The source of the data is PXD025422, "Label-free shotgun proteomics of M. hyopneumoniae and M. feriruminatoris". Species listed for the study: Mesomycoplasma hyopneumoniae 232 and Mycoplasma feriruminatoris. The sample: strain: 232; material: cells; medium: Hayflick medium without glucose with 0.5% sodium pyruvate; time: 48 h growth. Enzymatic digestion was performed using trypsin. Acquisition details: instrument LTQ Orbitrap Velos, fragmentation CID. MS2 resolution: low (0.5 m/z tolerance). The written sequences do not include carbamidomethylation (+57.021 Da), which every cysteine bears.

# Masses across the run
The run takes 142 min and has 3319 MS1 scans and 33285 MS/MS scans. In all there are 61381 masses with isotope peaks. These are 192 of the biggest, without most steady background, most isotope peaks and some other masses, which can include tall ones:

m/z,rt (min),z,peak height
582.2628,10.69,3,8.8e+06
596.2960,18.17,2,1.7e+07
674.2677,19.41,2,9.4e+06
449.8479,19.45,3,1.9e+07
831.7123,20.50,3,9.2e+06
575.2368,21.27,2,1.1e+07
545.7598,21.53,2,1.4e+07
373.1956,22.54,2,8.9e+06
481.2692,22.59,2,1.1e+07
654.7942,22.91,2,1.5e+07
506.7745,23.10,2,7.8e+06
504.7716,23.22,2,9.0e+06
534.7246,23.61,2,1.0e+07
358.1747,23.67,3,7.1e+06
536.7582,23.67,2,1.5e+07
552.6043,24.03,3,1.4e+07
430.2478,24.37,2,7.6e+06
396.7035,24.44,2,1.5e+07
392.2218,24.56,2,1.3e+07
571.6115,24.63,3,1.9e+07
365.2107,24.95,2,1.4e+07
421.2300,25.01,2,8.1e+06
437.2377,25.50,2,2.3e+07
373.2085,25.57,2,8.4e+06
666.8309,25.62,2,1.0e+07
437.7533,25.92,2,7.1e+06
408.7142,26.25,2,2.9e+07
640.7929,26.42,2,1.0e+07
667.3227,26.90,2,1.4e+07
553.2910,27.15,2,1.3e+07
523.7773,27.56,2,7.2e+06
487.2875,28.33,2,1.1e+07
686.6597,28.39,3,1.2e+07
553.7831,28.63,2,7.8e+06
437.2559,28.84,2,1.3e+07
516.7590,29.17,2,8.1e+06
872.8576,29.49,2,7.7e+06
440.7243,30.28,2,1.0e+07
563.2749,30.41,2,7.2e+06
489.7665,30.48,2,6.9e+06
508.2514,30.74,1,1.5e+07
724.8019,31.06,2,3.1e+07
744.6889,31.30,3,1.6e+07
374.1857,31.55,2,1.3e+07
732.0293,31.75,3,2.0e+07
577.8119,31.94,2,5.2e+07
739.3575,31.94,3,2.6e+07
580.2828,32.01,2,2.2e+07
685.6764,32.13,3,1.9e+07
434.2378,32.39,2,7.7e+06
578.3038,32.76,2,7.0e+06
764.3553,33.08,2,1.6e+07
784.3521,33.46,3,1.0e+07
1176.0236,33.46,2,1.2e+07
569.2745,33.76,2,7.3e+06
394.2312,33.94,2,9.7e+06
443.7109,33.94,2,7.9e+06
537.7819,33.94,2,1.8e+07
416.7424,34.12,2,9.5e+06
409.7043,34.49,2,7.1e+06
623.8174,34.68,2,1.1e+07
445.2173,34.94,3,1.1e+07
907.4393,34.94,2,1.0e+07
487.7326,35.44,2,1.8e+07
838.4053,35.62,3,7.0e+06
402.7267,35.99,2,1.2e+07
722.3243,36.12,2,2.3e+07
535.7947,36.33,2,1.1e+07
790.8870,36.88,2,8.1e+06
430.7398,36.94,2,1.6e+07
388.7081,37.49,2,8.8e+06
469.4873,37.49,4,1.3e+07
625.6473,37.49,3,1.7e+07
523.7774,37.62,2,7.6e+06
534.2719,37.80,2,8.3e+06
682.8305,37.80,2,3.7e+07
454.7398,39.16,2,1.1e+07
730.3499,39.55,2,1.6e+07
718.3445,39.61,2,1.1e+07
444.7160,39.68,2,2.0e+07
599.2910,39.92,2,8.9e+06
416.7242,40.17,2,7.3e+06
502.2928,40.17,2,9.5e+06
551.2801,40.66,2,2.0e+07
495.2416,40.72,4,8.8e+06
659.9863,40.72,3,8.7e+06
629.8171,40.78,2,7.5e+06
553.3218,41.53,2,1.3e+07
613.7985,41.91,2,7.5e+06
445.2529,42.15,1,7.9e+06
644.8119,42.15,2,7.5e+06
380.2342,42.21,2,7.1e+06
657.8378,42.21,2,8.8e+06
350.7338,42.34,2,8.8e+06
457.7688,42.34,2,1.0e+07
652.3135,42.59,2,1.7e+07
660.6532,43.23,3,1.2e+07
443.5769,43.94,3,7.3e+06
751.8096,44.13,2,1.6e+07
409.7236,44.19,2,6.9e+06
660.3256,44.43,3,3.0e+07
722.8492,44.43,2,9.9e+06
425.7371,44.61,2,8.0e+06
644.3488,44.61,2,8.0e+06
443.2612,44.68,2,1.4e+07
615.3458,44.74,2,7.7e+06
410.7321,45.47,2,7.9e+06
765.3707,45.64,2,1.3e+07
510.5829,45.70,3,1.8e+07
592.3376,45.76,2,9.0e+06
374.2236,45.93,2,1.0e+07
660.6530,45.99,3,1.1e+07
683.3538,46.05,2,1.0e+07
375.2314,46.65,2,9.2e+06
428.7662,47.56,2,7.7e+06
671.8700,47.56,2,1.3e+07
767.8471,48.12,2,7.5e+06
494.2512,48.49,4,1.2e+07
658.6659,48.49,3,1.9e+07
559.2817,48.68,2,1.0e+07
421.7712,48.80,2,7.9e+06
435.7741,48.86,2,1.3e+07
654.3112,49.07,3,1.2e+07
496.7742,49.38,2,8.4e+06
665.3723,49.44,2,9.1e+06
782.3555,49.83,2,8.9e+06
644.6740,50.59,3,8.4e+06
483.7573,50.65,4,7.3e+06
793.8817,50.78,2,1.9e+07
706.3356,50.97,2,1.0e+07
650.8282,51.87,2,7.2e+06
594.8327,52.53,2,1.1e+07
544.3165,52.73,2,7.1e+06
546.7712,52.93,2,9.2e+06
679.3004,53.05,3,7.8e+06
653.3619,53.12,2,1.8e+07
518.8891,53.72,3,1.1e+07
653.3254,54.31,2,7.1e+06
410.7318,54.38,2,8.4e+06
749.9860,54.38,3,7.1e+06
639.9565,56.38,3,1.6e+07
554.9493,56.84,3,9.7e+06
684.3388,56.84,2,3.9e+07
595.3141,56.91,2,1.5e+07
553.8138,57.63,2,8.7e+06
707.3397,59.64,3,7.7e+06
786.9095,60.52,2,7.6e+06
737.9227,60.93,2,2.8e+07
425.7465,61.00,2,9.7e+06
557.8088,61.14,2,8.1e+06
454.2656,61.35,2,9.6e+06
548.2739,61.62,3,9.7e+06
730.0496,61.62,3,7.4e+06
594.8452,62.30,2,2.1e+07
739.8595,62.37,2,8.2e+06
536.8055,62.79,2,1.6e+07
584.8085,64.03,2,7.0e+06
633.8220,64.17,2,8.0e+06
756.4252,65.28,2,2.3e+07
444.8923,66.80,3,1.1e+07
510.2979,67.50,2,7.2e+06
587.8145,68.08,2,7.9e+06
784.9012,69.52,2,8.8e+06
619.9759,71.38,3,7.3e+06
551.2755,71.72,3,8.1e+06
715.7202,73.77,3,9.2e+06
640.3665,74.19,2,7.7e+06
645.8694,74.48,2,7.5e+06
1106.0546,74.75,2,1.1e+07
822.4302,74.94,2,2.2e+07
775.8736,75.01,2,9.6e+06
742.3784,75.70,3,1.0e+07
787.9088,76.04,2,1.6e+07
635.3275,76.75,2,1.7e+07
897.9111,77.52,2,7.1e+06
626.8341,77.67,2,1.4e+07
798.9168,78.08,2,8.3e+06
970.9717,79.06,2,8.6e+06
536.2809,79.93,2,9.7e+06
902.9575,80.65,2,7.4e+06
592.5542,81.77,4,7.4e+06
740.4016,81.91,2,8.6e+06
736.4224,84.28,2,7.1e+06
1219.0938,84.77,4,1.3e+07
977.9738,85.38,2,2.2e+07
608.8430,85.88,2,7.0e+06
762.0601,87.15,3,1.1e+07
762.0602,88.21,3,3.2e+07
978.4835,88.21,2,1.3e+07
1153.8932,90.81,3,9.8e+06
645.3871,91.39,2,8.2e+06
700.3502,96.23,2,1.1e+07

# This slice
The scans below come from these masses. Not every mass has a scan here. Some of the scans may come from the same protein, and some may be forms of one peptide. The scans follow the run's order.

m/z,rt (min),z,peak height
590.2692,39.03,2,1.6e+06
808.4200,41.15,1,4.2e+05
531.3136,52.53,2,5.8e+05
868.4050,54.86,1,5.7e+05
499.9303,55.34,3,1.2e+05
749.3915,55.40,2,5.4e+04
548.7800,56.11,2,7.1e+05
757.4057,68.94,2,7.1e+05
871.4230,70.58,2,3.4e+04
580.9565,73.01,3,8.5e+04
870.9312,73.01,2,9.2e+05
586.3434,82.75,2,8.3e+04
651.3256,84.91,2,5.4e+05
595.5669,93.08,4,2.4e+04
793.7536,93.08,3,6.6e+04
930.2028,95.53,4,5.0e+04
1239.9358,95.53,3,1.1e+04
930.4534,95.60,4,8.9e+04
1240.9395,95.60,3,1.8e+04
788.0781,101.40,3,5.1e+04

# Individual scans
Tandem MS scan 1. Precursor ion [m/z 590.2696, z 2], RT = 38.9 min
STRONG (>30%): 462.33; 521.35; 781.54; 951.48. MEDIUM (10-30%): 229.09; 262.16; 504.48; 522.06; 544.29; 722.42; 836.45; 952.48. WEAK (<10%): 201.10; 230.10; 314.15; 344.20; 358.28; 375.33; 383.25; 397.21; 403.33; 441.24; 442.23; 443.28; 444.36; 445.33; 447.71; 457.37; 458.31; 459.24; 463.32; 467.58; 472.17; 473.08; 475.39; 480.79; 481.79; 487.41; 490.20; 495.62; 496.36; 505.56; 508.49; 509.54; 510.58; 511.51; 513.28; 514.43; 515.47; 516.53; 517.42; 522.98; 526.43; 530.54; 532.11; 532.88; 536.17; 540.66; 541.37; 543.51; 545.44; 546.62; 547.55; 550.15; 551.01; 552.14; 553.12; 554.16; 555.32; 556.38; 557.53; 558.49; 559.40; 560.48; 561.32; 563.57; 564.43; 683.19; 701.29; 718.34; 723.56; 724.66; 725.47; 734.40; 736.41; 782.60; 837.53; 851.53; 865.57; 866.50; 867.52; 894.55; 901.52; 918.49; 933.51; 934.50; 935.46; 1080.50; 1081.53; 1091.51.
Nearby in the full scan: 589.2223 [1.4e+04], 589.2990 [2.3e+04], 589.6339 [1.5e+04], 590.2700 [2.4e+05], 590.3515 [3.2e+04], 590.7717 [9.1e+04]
Match: VEDNMESISR
Confidence in the match: almost certain
Also possible: none in contention
Protein: Ribonucleoside-diphosphate reductase (nrdE, Q601P3, Mesomycoplasma hyopneumoniae)
Matched peaks: 201.10: a2; 229.09: b2; 262.16: y2; 344.20: b3; 358.28: y3-NH3; 375.33: y3; 441.24: b4-NH3; 444.36: y4-H2O; 458.31: b4; 462.33: y4; 463.32: y4 iso1; 701.29: b6-NH3; 718.34: b6; 722.42: y6; 723.56: y6 iso1; 836.45: y7; 837.53: y7 iso1; 918.49: b8; 933.51: y8-H2O; 951.48: y8; 952.48: y8 iso1; 1080.50: y9; 1081.53: y9 iso1

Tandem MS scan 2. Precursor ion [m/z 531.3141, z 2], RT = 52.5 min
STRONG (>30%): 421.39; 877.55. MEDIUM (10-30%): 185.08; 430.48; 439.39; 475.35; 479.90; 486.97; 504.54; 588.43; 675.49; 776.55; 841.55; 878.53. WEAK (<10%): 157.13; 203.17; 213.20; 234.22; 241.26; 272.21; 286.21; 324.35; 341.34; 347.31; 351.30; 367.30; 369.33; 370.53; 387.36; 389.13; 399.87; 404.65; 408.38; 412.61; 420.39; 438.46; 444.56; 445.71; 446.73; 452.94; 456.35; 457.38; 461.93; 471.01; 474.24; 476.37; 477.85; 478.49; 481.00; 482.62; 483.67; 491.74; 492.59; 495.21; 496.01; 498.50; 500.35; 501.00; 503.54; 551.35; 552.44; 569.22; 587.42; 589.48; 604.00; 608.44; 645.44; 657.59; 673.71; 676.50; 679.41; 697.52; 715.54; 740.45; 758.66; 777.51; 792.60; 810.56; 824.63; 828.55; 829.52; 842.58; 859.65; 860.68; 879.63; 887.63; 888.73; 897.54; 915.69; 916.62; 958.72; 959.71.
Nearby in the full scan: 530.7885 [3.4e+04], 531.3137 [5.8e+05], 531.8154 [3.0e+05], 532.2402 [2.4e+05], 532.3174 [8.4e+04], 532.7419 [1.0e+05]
Match: AITTSLQLSK
Confidence in the match: almost certain
Also possible: none in contention
Protein: Ribonucleoside-diphosphate reductase (nrdE, Q601P3, Mesomycoplasma hyopneumoniae)
Matched peaks: 157.13: a2; 185.08: b2; 234.22: y2; 286.21: b3; 347.31: y3; 369.33: b4-H2O; 370.53: b4-H2O iso1; 430.48: y8-H2O^2; 439.39: y8^2; 456.35: b5-H2O; 474.24: b5; 475.35: y4; 476.37: y4 iso1; 486.97: y9-H2O^2; 496.01: y9^2; 587.42: b6; 588.43: y5; 589.48: y5 iso1; 675.49: y6; 676.50: y6 iso1; 697.52: b7-H2O; 715.54: b7; 776.55: y7; 777.51: y7 iso1; 810.56: b8-H2O; 828.55: b8; 829.52: b8 iso1; 859.65: y8-H2O; 860.68: y8-H2O iso1; 877.55: y8; 878.53: y8 iso1; 887.63: a9; 897.54: b9-H2O; 915.69: b9; 916.62: b9 iso1

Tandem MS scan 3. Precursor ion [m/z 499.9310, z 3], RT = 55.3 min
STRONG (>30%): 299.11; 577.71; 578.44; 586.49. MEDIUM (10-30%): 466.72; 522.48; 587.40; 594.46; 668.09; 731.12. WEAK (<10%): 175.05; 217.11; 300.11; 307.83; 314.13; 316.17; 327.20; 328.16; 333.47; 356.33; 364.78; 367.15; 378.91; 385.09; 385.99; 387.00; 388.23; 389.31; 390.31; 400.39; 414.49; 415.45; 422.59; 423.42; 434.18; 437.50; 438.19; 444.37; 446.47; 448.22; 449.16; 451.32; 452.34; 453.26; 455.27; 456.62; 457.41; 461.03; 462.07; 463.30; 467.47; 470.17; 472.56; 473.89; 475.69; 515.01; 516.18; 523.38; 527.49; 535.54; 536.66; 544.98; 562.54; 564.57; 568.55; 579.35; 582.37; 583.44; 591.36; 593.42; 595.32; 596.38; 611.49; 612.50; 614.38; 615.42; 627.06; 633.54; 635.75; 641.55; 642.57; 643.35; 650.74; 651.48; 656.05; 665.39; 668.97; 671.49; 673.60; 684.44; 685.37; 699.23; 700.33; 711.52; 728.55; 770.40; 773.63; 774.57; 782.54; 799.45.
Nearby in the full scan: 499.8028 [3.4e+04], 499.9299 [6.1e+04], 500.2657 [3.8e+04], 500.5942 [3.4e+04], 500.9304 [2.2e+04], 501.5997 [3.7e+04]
Match: YYQMLANPEIKK
Confidence in the match: almost certain
Also possible: none in contention
Protein: Ribonucleoside-diphosphate reductase (nrdE, Q601P3, Mesomycoplasma hyopneumoniae)
Matched peaks: 299.11: a2; 327.20: b2; 455.27: b3; 456.62: y8^2; 522.48: y9^2; 586.49: y10^2; 614.38: y5; 615.42: y5 iso1; 668.09: y11^2; 728.55: y6; 770.40: b6; 799.45: y7

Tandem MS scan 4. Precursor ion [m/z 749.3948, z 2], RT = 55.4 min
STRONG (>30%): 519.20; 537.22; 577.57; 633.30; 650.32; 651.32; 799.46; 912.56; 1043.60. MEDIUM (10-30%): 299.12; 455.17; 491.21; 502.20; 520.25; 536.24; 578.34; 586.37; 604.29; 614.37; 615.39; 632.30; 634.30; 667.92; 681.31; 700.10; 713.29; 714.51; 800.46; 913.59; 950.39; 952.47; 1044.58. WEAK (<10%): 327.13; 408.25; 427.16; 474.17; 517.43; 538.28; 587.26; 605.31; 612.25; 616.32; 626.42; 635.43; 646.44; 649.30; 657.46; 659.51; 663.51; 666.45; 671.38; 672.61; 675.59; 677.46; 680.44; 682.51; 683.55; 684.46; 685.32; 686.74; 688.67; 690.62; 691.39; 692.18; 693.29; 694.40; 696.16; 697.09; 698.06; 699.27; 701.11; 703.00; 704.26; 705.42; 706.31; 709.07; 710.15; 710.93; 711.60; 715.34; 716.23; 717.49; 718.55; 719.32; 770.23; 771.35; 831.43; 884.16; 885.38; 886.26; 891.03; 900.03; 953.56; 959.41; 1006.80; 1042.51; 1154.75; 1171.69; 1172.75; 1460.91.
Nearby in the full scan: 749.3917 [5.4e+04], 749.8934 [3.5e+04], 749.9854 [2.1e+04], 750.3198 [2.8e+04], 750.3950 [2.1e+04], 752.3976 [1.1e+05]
The same neutral mass as scan 3, at another charge and at about the same time. Recurring here: scan 3's b2, b3, y5, y7 and y11^2.
Match: YYQMLANPEIKK
Confidence in the match: almost certain
Also possible: none in contention
Protein: Ribonucleoside-diphosphate reductase (nrdE, Q601P3, Mesomycoplasma hyopneumoniae)
Matched peaks: 299.12: a2; 327.13: b2; 427.16: a3; 455.17: b3; 517.43: y4; 577.57: y10-H2O^2; 586.37: b4 or y10^2; 614.37: y5; 615.39: y5 iso1; 667.92: y11^2; 671.38: a5; 681.31: b5-H2O; 699.27: b5; 799.46: y7; 800.46: y7 iso1; 912.56: y8; 913.59: y8 iso1; 1043.60: y9; 1044.58: y9 iso1; 1171.69: y10; 1172.75: y10 iso1

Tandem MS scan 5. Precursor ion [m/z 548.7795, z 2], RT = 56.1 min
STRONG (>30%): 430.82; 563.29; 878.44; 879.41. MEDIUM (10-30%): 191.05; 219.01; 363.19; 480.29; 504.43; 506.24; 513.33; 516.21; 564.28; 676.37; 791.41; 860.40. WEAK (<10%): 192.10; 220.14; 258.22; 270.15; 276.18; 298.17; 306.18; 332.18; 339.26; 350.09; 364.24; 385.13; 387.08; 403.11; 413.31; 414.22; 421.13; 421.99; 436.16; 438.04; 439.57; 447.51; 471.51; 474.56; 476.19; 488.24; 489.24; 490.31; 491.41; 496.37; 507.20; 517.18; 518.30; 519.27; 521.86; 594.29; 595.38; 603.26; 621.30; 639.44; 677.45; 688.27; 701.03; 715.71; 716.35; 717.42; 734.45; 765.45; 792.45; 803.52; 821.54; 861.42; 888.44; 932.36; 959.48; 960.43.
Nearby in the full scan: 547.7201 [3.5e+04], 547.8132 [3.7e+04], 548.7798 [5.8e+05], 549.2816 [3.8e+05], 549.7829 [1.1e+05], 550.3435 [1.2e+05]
Match: AFSDISISEK
Confidence in the match: almost certain
Also possible: none in contention
Protein: Ribonucleoside-diphosphate reductase (nrdE, Q601P3, Mesomycoplasma hyopneumoniae)
Matched peaks: 191.05: a2; 219.01: b2; 306.18: b3; 363.19: y3; 364.24: y3 iso1; 403.11: b4-H2O; 421.13: b4; 430.82: y8-H2O^2; 476.19: y4; 504.43: y9-H2O^2; 506.24: a5; 513.33: y9^2; 516.21: b5-H2O; 517.18: b5-H2O iso1; 563.29: y5; 564.28: y5 iso1; 603.26: b6-H2O; 621.30: b6; 676.37: y6; 677.45: y6 iso1; 716.35: b7-H2O; 717.42: b7-H2O iso1; 791.41: y7; 792.45: y7 iso1; 860.40: y8-H2O; 878.44: y8; 879.41: y8 iso1; 932.36: b9-H2O

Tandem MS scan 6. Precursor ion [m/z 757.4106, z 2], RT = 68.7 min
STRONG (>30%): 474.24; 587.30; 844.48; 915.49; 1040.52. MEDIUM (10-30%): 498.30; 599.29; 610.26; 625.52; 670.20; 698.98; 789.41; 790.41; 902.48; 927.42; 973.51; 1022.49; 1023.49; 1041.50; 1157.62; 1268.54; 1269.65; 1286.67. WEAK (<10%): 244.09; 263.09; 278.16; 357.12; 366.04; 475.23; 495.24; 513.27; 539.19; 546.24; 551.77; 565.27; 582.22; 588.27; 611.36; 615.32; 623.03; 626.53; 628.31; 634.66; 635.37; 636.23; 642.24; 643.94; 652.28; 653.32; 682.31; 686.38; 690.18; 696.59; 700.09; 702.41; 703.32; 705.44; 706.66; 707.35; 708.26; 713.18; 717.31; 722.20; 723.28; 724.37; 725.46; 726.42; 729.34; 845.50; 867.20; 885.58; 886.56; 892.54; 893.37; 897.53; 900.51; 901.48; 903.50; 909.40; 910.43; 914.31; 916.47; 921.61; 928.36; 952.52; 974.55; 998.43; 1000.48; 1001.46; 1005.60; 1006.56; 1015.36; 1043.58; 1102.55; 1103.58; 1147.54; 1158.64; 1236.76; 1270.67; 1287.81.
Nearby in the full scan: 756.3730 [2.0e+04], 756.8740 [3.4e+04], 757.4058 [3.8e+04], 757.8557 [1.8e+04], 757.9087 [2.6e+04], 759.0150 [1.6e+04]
Match: NIENQATGVIPVMK
Confidence in the match: highly likely
Also possible: none in contention
Protein: Ribonucleoside-diphosphate reductase (nrdE, Q601P3, Mesomycoplasma hyopneumoniae)
Matched peaks: 278.16: y2; 357.12: b3; 474.24: y4; 475.23: y4 iso1; 582.22: b5-NH3; 587.30: y5; 588.27: y5 iso1; 599.29: b5; 642.24: a6; 652.28: b6-H2O; 653.32: b6-NH3; 670.20: b6; 686.38: y6; 725.46: y7-H2O; 726.42: y7-NH3; 844.48: y8; 845.50: y8 iso1; 897.53: y9-H2O; 909.40: b9-H2O; 910.43: b9-NH3; 915.49: y9; 916.47: y9 iso1; 927.42: b9; 928.36: b9 iso1; 1022.49: b10-H2O; 1023.49: b10-NH3; 1040.52: b10; 1041.50: b10 iso1; 1043.58: y10; 1157.62: y11; 1158.64: y11 iso1; 1236.76: b12; 1268.54: y12-H2O; 1286.67: y12; 1287.81: y12 iso1

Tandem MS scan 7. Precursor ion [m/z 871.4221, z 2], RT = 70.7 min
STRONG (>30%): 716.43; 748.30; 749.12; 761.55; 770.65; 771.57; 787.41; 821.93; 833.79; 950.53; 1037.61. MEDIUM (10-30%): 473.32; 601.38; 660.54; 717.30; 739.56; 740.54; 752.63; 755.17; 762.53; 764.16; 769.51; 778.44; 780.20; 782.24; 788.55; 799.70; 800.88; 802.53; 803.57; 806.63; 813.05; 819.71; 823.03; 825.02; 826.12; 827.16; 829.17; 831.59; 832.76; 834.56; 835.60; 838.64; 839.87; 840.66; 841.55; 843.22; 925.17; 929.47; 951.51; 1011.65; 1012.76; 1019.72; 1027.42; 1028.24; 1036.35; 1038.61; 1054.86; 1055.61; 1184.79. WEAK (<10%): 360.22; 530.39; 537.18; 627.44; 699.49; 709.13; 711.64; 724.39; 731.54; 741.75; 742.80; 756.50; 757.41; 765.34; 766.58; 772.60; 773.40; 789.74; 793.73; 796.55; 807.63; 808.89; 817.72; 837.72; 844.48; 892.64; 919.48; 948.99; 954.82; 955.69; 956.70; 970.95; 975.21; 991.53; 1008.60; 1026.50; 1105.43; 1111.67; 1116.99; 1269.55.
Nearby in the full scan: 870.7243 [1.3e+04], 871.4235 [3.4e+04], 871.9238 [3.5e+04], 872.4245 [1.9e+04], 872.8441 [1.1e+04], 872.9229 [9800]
Match: ILEDSFSYAN(deam)QLGQR
Confidence in the match: highly likely
Also possible: ILEDSFSYANQ(deam)LGQR (less likely)
The fragments leave the site open.
Protein: Ribonucleoside-diphosphate reductase (nrdE, Q601P3, Mesomycoplasma hyopneumoniae)
Matched peaks for the leading candidate: 360.22: y3; 473.32: y4; 530.39: a5; 601.38: y5; 699.49: y6-NH3; 716.43: y6; 717.30: y6 iso1; 787.41: y7; 788.55: y7 iso1; 950.53: y8; 951.51: y8 iso1; 1026.50: b9; 1037.61: y9; 1038.61: y9 iso1; 1269.55: b11

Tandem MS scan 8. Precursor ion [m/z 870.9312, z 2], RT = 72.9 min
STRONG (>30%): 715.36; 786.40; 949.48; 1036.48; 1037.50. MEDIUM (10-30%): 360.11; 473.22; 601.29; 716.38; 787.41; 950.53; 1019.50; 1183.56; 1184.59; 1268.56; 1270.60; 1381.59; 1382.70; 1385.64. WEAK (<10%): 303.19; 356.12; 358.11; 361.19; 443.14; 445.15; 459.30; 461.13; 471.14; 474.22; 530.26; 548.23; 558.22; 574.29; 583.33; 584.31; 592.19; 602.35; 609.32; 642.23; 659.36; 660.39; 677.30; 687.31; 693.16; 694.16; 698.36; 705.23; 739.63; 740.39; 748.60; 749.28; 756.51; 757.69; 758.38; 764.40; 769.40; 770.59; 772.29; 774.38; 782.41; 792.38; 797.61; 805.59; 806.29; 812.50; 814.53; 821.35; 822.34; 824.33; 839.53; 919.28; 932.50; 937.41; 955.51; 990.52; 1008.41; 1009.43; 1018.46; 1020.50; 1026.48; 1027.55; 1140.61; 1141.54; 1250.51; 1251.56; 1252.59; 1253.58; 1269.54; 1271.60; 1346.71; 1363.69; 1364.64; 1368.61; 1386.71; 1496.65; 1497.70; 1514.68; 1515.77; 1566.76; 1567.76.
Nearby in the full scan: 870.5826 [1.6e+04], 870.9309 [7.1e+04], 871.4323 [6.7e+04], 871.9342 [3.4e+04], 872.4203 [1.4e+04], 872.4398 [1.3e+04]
Relative to scan 7, this peptide measures about 0.98 Da lighter. The peaks in common include scan 7's b9, y3, y4 and y5.
Match: ILEDSFSYANQLGQR
Confidence in the match: almost certain
Also possible: none in contention
Protein: Ribonucleoside-diphosphate reductase (nrdE, Q601P3, Mesomycoplasma hyopneumoniae)
Matched peaks: 303.19: y2; 356.12: b3; 360.11: y3; 361.19: y3 iso1; 443.14: a4; 471.14: b4; 473.22: y4; 474.22: y4 iso1; 530.26: a5; 558.22: b5; 584.31: y5-NH3; 601.29: y5; 602.35: y5 iso1; 677.30: a6; 687.31: b6-H2O; 698.36: y6-NH3; 705.23: b6; 715.36: y6; 716.38: y6 iso1; 764.40: a7; 769.40: y7-NH3; 770.59: y7-NH3 iso1; 774.38: b7-H2O; 786.40: y7; 787.41: y7 iso1; 792.38: b7; 932.50: y8-NH3; 937.41: b8-H2O; 949.48: y8; 950.53: y8 iso1; 955.51: b8; 1008.41: b9-H2O; 1009.43: b9-H2O iso1; 1018.46: y9-H2O; 1019.50: y9-NH3; 1020.50: y9-NH3 iso1; 1026.48: b9; 1027.55: b9 iso1; 1036.48: y9; 1037.50: y9 iso1; 1140.61: b10; 1141.54: b10 iso1; 1183.56: y10; 1184.59: y10 iso1; 1250.51: b11-H2O; 1251.56: b11-NH3; 1268.56: b11; 1269.54: b11 iso1; 1270.60: y11; 1271.60: y11 iso1; 1363.69: b12-H2O; 1364.64: b12-NH3; 1368.61: y12-NH3; 1381.59: b12; 1382.70: b12 iso1; 1385.64: y12; 1386.71: y12 iso1; 1496.65: y13-H2O; 1497.70: y13-NH3; 1514.68: y13; 1515.77: y13 iso1; 1566.76: b14; 1567.76: b14 iso1

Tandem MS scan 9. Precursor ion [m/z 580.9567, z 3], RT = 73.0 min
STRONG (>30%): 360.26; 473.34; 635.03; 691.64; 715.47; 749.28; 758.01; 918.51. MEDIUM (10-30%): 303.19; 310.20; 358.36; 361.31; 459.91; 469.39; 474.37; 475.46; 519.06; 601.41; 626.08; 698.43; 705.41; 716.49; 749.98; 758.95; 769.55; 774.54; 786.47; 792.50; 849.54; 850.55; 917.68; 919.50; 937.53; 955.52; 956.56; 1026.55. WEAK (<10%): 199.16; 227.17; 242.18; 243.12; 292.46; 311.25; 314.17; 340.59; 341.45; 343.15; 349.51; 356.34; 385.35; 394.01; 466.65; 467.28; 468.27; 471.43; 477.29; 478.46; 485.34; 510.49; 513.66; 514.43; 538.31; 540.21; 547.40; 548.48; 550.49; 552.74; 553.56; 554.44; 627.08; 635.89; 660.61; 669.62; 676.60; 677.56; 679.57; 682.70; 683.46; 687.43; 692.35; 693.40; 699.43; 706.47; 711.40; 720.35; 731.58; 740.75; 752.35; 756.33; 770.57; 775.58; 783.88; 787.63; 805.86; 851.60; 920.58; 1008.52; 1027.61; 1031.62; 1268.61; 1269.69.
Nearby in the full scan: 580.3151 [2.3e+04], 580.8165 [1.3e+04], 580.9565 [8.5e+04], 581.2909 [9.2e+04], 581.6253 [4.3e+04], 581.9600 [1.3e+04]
The same neutral mass as scan 8, at another charge and at about the same time. Recurring here: that scan's b9, b11, y2, y3, y4, y5, y6 and y7.
Match: ILEDSFSYANQLGQR
Confidence in the match: almost certain
Also possible: none in contention
Protein: Ribonucleoside-diphosphate reductase (nrdE, Q601P3, Mesomycoplasma hyopneumoniae)
Matched peaks: 199.16: a2; 227.17: b2; 303.19: y2; 356.34: b3; 358.36: y6^2; 360.26: y3; 361.31: y3 iso1; 394.01: y7^2; 469.39: b8-H2O^2; 471.43: b4; 473.34: y4; 474.37: y4 iso1; 475.46: y8^2; 519.06: y9^2; 601.41: y5; 626.08: b11-H2O^2; 635.03: b11^2; 687.43: b6-H2O; 691.64: b12^2; 698.43: y6-NH3; 699.43: y6-NH3 iso1; 705.41: b6; 706.47: b6 iso1; 715.47: y6; 716.49: y6 iso1; 758.01: y13^2; 786.47: y7; 787.63: y7 iso1; 792.50: b7; 937.53: b8-H2O; 955.52: b8; 956.56: b8 iso1; 1008.52: b9-H2O; 1026.55: b9; 1027.61: b9 iso1; 1268.61: b11; 1269.69: b11 iso1

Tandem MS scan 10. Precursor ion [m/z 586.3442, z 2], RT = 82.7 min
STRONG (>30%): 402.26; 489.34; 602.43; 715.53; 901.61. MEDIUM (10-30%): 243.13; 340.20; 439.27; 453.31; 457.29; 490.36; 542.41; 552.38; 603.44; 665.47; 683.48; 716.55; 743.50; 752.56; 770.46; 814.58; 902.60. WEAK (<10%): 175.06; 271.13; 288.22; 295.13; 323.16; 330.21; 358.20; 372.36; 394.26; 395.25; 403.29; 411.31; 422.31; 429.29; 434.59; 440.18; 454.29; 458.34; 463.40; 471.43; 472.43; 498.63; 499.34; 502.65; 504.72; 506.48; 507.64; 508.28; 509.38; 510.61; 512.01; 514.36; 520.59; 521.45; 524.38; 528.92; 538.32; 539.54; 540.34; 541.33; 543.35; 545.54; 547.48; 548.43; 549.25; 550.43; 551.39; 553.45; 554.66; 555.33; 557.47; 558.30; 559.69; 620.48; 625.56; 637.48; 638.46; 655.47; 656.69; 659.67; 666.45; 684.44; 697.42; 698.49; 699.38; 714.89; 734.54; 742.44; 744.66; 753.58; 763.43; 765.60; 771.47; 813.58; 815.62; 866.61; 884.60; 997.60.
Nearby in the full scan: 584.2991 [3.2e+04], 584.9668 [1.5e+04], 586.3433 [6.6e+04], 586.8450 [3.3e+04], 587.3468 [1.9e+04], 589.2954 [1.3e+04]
Match: GGGVSVLLSNLR
Confidence in the match: almost certain
Also possible: none in contention
Protein: Ribonucleoside-diphosphate reductase (nrdE, Q601P3, Mesomycoplasma hyopneumoniae)
Matched peaks: 243.13: a4; 271.13: b4; 288.22: y2; 330.21: a5; 340.20: b5-H2O; 358.20: b5; 402.26: y3; 403.29: y3 iso1; 439.27: b6-H2O; 440.18: b6-H2O iso1; 457.29: b6; 458.34: b6 iso1; 489.34: y4; 490.36: y4 iso1; 542.41: a7; 552.38: b7-H2O; 553.45: b7-H2O iso1; 602.43: y5; 603.44: y5 iso1; 665.47: b8-H2O; 666.45: b8-H2O iso1; 683.48: b8; 684.44: b8 iso1; 715.53: y6; 716.55: y6 iso1; 752.56: b9-H2O; 770.46: b9; 771.47: b9 iso1; 814.58: y7; 815.62: y7 iso1; 866.61: b10-H2O; 901.61: y8; 902.60: y8 iso1; 997.60: b11

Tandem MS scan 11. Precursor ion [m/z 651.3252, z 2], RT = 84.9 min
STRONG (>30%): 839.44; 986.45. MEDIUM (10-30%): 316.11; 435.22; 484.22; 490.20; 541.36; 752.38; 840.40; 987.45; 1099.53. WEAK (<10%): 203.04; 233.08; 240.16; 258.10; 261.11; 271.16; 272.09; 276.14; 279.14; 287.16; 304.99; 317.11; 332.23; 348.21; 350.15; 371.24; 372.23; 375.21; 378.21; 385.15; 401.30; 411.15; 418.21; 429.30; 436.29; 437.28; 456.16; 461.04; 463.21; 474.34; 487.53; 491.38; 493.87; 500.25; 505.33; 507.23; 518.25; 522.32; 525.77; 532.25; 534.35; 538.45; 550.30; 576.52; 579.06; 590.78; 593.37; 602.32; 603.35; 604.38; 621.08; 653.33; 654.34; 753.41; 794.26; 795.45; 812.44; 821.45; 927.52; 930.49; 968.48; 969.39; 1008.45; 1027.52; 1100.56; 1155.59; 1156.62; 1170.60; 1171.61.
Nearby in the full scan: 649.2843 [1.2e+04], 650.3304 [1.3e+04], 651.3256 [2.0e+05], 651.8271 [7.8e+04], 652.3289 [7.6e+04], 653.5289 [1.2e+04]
Match: MALFSVYDVEK
Confidence in the match: almost certain
Also possible: none in contention
Protein: Ribonucleoside-diphosphate reductase (nrdE, Q601P3, Mesomycoplasma hyopneumoniae)
Matched peaks: 203.04: b2; 258.10: y2-H2O; 276.14: y2; 316.11: b3; 375.21: y3; 411.15: y7-H2O^2; 435.22: a4; 463.21: b4; 490.20: y4; 491.38: y4 iso1; 532.25: b5-H2O; 541.36: y9-H2O^2; 550.30: b5; 653.33: y5; 654.34: y5 iso1; 752.38: y6; 753.41: y6 iso1; 794.26: b7-H2O; 795.45: b7-H2O iso1; 821.45: y7-H2O; 839.44: y7; 840.40: y7 iso1; 968.48: y8-H2O; 986.45: y8; 987.45: y8 iso1; 1099.53: y9; 1100.56: y9 iso1; 1170.60: y10; 1171.61: y10 iso1

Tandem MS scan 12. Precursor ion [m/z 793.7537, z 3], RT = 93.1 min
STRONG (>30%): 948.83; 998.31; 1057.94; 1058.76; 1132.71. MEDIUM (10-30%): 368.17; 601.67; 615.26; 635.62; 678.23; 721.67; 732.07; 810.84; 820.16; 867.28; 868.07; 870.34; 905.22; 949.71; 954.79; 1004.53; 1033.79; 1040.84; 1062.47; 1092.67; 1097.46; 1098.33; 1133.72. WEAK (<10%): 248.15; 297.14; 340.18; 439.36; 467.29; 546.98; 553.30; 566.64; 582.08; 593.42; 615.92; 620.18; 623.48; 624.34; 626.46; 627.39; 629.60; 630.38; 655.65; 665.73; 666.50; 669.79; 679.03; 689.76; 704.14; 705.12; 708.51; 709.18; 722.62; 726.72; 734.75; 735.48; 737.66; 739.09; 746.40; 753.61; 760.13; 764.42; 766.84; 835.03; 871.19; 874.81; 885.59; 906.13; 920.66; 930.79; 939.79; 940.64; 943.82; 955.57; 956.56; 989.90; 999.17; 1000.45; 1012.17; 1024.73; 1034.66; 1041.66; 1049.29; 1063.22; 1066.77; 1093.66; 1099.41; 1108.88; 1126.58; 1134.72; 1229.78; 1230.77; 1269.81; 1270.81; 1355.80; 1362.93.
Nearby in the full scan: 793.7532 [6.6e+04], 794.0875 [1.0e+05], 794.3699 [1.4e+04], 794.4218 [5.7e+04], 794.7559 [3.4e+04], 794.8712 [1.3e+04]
Match: QGAGAVYLNVHHPDILAFLDTK
Confidence in the match: almost certain
Also possible: none in contention
Protein: Ribonucleoside-diphosphate reductase (nrdE, Q601P3, Mesomycoplasma hyopneumoniae)
Matched peaks: 248.15: y2; 297.14: b4-NH3; 368.17: b5-NH3; 615.26: b12-H2O^2; 623.48: y5; 635.62: y11^2 or b18^3; 708.51: y19^3; 732.07: y20^3; 753.61: y13^2; 810.84: y14^2; 867.28: y15^2; 920.66: y8; 948.83: y16^2; 998.31: y17^2; 1033.79: y18^2; 1057.94: b20-H2O^2 or b20-NH3^2; 1062.47: y19^2; 1097.46: y20^2; 1132.71: y10; 1133.72: y10 iso1; 1269.81: y11; 1270.81: y11 iso1

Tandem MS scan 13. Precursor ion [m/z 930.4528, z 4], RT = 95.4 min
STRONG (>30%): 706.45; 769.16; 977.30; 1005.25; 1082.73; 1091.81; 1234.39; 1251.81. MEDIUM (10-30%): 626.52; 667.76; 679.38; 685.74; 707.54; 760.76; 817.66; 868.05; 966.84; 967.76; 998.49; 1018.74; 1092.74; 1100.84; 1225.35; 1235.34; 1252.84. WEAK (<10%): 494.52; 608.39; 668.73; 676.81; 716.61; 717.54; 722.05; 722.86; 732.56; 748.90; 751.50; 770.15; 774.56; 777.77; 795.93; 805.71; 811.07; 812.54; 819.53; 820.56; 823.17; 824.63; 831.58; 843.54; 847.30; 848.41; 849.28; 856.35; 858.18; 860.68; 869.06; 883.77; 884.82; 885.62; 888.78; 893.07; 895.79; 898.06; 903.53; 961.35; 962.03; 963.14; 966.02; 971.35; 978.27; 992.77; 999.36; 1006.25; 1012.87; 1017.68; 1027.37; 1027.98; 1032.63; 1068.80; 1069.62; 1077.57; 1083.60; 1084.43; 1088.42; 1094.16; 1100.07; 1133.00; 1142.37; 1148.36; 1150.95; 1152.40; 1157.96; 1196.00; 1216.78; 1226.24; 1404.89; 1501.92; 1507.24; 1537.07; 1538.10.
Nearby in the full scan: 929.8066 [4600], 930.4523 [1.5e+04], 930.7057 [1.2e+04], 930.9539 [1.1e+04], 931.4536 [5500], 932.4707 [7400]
Match: ENAHPDRVVMSN(deam)LCSEITQPSTPSTFLPDLSFK
Confidence in the match: about even
Also possible: EN(deam)AHPDRVVMSNLCSEITQPSTPSTFLPDLSFK (less likely); ENAHPDRVVMSNLCSEITQPSTPSTFLPDLSFK selected as M+1 (less likely); ENAHPDRVVMSNLCSEITQ(deam)PSTPSTFLPDLSFK (less likely)
Protein: Ribonucleoside-diphosphate reductase (nrdE, Q601P3, Mesomycoplasma hyopneumoniae)
Matched peaks for the leading candidate: 494.52: y4; 626.52: y11^2; 706.45: y6; 707.54: y6 iso1; 769.16: y14^2; 819.53: y7; 883.77: y16^2; 966.84: y8; 967.76: y8 iso1; 977.30: b17^2; 1018.74: b9; 1091.81: b19^2; 1251.81: y11; 1252.84: y11 iso1; 1537.07: y14; 1538.10: y14 iso1

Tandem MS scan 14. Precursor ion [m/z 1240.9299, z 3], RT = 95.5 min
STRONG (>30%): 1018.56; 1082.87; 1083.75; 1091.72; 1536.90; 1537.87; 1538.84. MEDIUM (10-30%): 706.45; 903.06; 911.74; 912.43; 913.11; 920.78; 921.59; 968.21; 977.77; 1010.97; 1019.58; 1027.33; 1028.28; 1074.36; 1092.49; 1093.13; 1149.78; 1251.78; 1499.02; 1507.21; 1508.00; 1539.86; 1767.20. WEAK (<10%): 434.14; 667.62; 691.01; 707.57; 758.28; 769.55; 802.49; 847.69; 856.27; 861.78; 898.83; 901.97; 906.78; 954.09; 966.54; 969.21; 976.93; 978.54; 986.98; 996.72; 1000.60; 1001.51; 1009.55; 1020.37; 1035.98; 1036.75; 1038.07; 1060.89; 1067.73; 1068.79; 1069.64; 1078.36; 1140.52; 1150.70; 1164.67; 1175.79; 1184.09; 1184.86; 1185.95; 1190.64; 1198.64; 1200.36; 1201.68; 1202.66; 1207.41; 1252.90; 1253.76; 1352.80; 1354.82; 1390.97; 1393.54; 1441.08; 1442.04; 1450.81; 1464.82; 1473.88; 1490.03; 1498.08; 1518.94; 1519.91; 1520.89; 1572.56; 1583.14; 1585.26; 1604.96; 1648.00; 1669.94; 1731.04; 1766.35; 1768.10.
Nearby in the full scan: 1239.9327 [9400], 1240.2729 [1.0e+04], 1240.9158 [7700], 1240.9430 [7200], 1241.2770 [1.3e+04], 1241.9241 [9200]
Match: ENAHPDRVVMSN(deam)LCSEITQPSTPSTFLPDLSFK selected as M+2
Confidence in the match: more likely than not
Also possible: EN(deam)AHPDRVVMSNLCSEITQPSTPSTFLPDLSFK selected as M+2 (less likely); ENAHPDRVVMSNLCSEITQ(deam)PSTPSTFLPDLSFK selected as M+2 (less likely)
Protein: Ribonucleoside-diphosphate reductase (nrdE, Q601P3, Mesomycoplasma hyopneumoniae)
Matched peaks for the leading candidate: 706.45: y6; 707.57: y6 iso1; 966.54: y8; 977.77: b17^2; 1000.60: b9-H2O; 1018.56: b9; 1019.58: b9 iso1; 1028.28: b18^2; 1067.73: y9; 1140.52: b20^2; 1149.78: b10; 1150.70: b10 iso1; 1184.09: b21^2; 1251.78: y11; 1252.90: y11 iso1; 1352.80: y12; 1464.82: b13; 1507.21: b27^2; 1518.94: y14-H2O; 1519.91: y14-H2O iso1; 1536.90: y14; 1537.87: y14 iso1; 1669.94: b30^2

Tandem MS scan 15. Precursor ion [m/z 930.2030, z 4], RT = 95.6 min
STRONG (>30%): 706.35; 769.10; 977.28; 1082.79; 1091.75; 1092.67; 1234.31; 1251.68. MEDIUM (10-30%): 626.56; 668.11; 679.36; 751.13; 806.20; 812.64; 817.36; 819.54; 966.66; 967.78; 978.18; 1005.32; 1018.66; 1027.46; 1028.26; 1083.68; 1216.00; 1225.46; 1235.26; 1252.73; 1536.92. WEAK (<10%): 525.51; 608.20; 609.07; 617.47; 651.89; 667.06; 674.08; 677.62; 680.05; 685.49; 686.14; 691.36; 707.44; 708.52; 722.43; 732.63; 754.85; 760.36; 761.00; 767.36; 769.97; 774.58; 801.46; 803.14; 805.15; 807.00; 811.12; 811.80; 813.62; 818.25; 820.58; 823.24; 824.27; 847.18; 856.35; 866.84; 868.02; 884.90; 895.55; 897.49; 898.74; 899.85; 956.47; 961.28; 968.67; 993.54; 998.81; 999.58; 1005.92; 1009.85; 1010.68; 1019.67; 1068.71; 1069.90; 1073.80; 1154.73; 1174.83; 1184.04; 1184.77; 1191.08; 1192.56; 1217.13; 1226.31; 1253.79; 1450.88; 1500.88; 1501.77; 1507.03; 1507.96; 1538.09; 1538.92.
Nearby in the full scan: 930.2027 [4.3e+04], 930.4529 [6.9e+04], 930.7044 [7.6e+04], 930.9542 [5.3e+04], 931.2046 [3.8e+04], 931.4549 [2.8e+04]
Match: ENAHPDRVVMSNLCSEITQPSTPSTFLPDLSFK
Confidence in the match: almost certain
Also possible: none in contention
Protein: Ribonucleoside-diphosphate reductase (nrdE, Q601P3, Mesomycoplasma hyopneumoniae)
Matched peaks: 626.56: y11^2; 706.35: y6; 707.44: y6 iso1; 769.10: y14^2; 812.64: b14^2; 819.54: y7; 966.66: y8; 977.28: b17^2; 1018.66: b9; 1019.67: b9 iso1; 1027.46: b18^2; 1082.79: b19-H2O^2; 1091.75: b19^2; 1154.73: y10; 1184.77: y21^2; 1234.31: b22^2; 1251.68: y11; 1252.73: y11 iso1; 1536.92: y14; 1538.09: y14 iso1

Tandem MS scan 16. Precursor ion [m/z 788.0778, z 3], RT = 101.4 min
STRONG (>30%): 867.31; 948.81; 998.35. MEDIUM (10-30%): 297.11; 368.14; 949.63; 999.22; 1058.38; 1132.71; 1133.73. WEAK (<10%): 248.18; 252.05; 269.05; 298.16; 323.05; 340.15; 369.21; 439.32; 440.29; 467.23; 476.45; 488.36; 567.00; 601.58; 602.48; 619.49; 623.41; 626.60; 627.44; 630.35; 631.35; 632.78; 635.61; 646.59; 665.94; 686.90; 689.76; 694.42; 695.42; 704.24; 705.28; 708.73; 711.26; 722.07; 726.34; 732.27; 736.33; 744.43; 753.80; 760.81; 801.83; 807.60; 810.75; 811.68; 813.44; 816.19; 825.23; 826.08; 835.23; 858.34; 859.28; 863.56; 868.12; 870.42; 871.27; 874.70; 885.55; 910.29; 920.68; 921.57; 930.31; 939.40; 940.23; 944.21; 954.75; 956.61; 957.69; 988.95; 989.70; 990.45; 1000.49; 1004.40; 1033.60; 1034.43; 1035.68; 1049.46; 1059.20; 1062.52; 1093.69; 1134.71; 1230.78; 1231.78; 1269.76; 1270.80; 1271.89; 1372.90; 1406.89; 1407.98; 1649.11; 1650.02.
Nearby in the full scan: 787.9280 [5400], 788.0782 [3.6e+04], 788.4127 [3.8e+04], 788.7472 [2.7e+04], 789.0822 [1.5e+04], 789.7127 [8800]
Relative to scan 12, this peptide measures about 17.03 Da lighter. Shared peaks include that scan's y5, y8, y10, y11, y14^2, y15^2, y16^2 and y17^2.
Match: (pyro)-QGAGAVYLNVHHPDILAFLDTK
Confidence in the match: almost certain
Also possible: none in contention
Protein: Ribonucleoside-diphosphate reductase (nrdE, Q601P3, Mesomycoplasma hyopneumoniae)
Matched peaks: 248.18: y2; 297.11: b4; 340.15: a5; 368.14: b5; 369.21: b5 iso1; 467.23: b6; 567.00: y10^2; 623.41: y5; 630.35: b7; 631.35: b7 iso1; 635.61: y11^2; 694.42: y6; 695.42: y6 iso1; 722.07: b14^2; 726.34: b8-NH3; 807.60: y7; 810.75: y14^2; 867.31: y15^2; 870.42: b17^2; 920.68: y8; 921.57: y8 iso1; 940.23: y16-NH3^2; 944.21: b18^2; 948.81: y16^2; 956.61: b10; 957.69: b10 iso1; 998.35: y17^2; 1035.68: y9; 1058.38: b20^2; 1132.71: y10; 1133.73: y10 iso1; 1269.76: y11; 1270.80: y11 iso1; 1406.89: y12; 1407.98: y12 iso1

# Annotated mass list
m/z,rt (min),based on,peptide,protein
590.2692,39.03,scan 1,VEDNMESISR,nrdE
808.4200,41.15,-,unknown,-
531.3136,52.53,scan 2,AITTSLQLSK,nrdE
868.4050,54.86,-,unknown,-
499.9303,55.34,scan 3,YYQMLANPEIKK,nrdE
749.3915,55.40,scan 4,YYQMLANPEIKK,nrdE
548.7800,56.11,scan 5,AFSDISISEK,nrdE
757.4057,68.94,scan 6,NIENQATGVIPVMK,nrdE
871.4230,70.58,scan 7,ILEDSFSYAN(deam)QLGQR (site uncertain),nrdE
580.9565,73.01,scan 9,ILEDSFSYANQLGQR,nrdE
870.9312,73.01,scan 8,ILEDSFSYANQLGQR,nrdE
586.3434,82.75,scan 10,GGGVSVLLSNLR,nrdE
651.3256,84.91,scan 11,MALFSVYDVEK,nrdE
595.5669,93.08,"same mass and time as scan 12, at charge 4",QGAGAVYLNVHHPDILAFLDTK,nrdE
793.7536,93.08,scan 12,QGAGAVYLNVHHPDILAFLDTK,nrdE
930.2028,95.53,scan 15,ENAHPDRVVMSNLCSEITQPSTPSTFLPDLSFK,nrdE
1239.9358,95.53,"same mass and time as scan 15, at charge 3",ENAHPDRVVMSNLCSEITQPSTPSTFLPDLSFK,nrdE
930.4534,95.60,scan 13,ENAHPDRVVMSN(deam)LCSEITQPSTPSTFLPDLSFK (modification uncertain),nrdE
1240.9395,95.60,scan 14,ENAHPDRVVMSN(deam)LCSEITQPSTPSTFLPDLSFK selected as M+2 (uncertain),nrdE
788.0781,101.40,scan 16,(pyro)-QGAGAVYLNVHHPDILAFLDTK,nrdE

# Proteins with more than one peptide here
- Scans 1, 2, 3, 4, 5, 6, 7, 8, 9, 10, 11, 12, 13, 14, 15 and 16: 10 peptides of Ribonucleoside-diphosphate reductase (nrdE, Q601P3, Mesomycoplasma hyopneumoniae). These scans cover residues 184-203, 205-216, 224-274, 307-317, 322-343 and 376-408 of its 720 residues.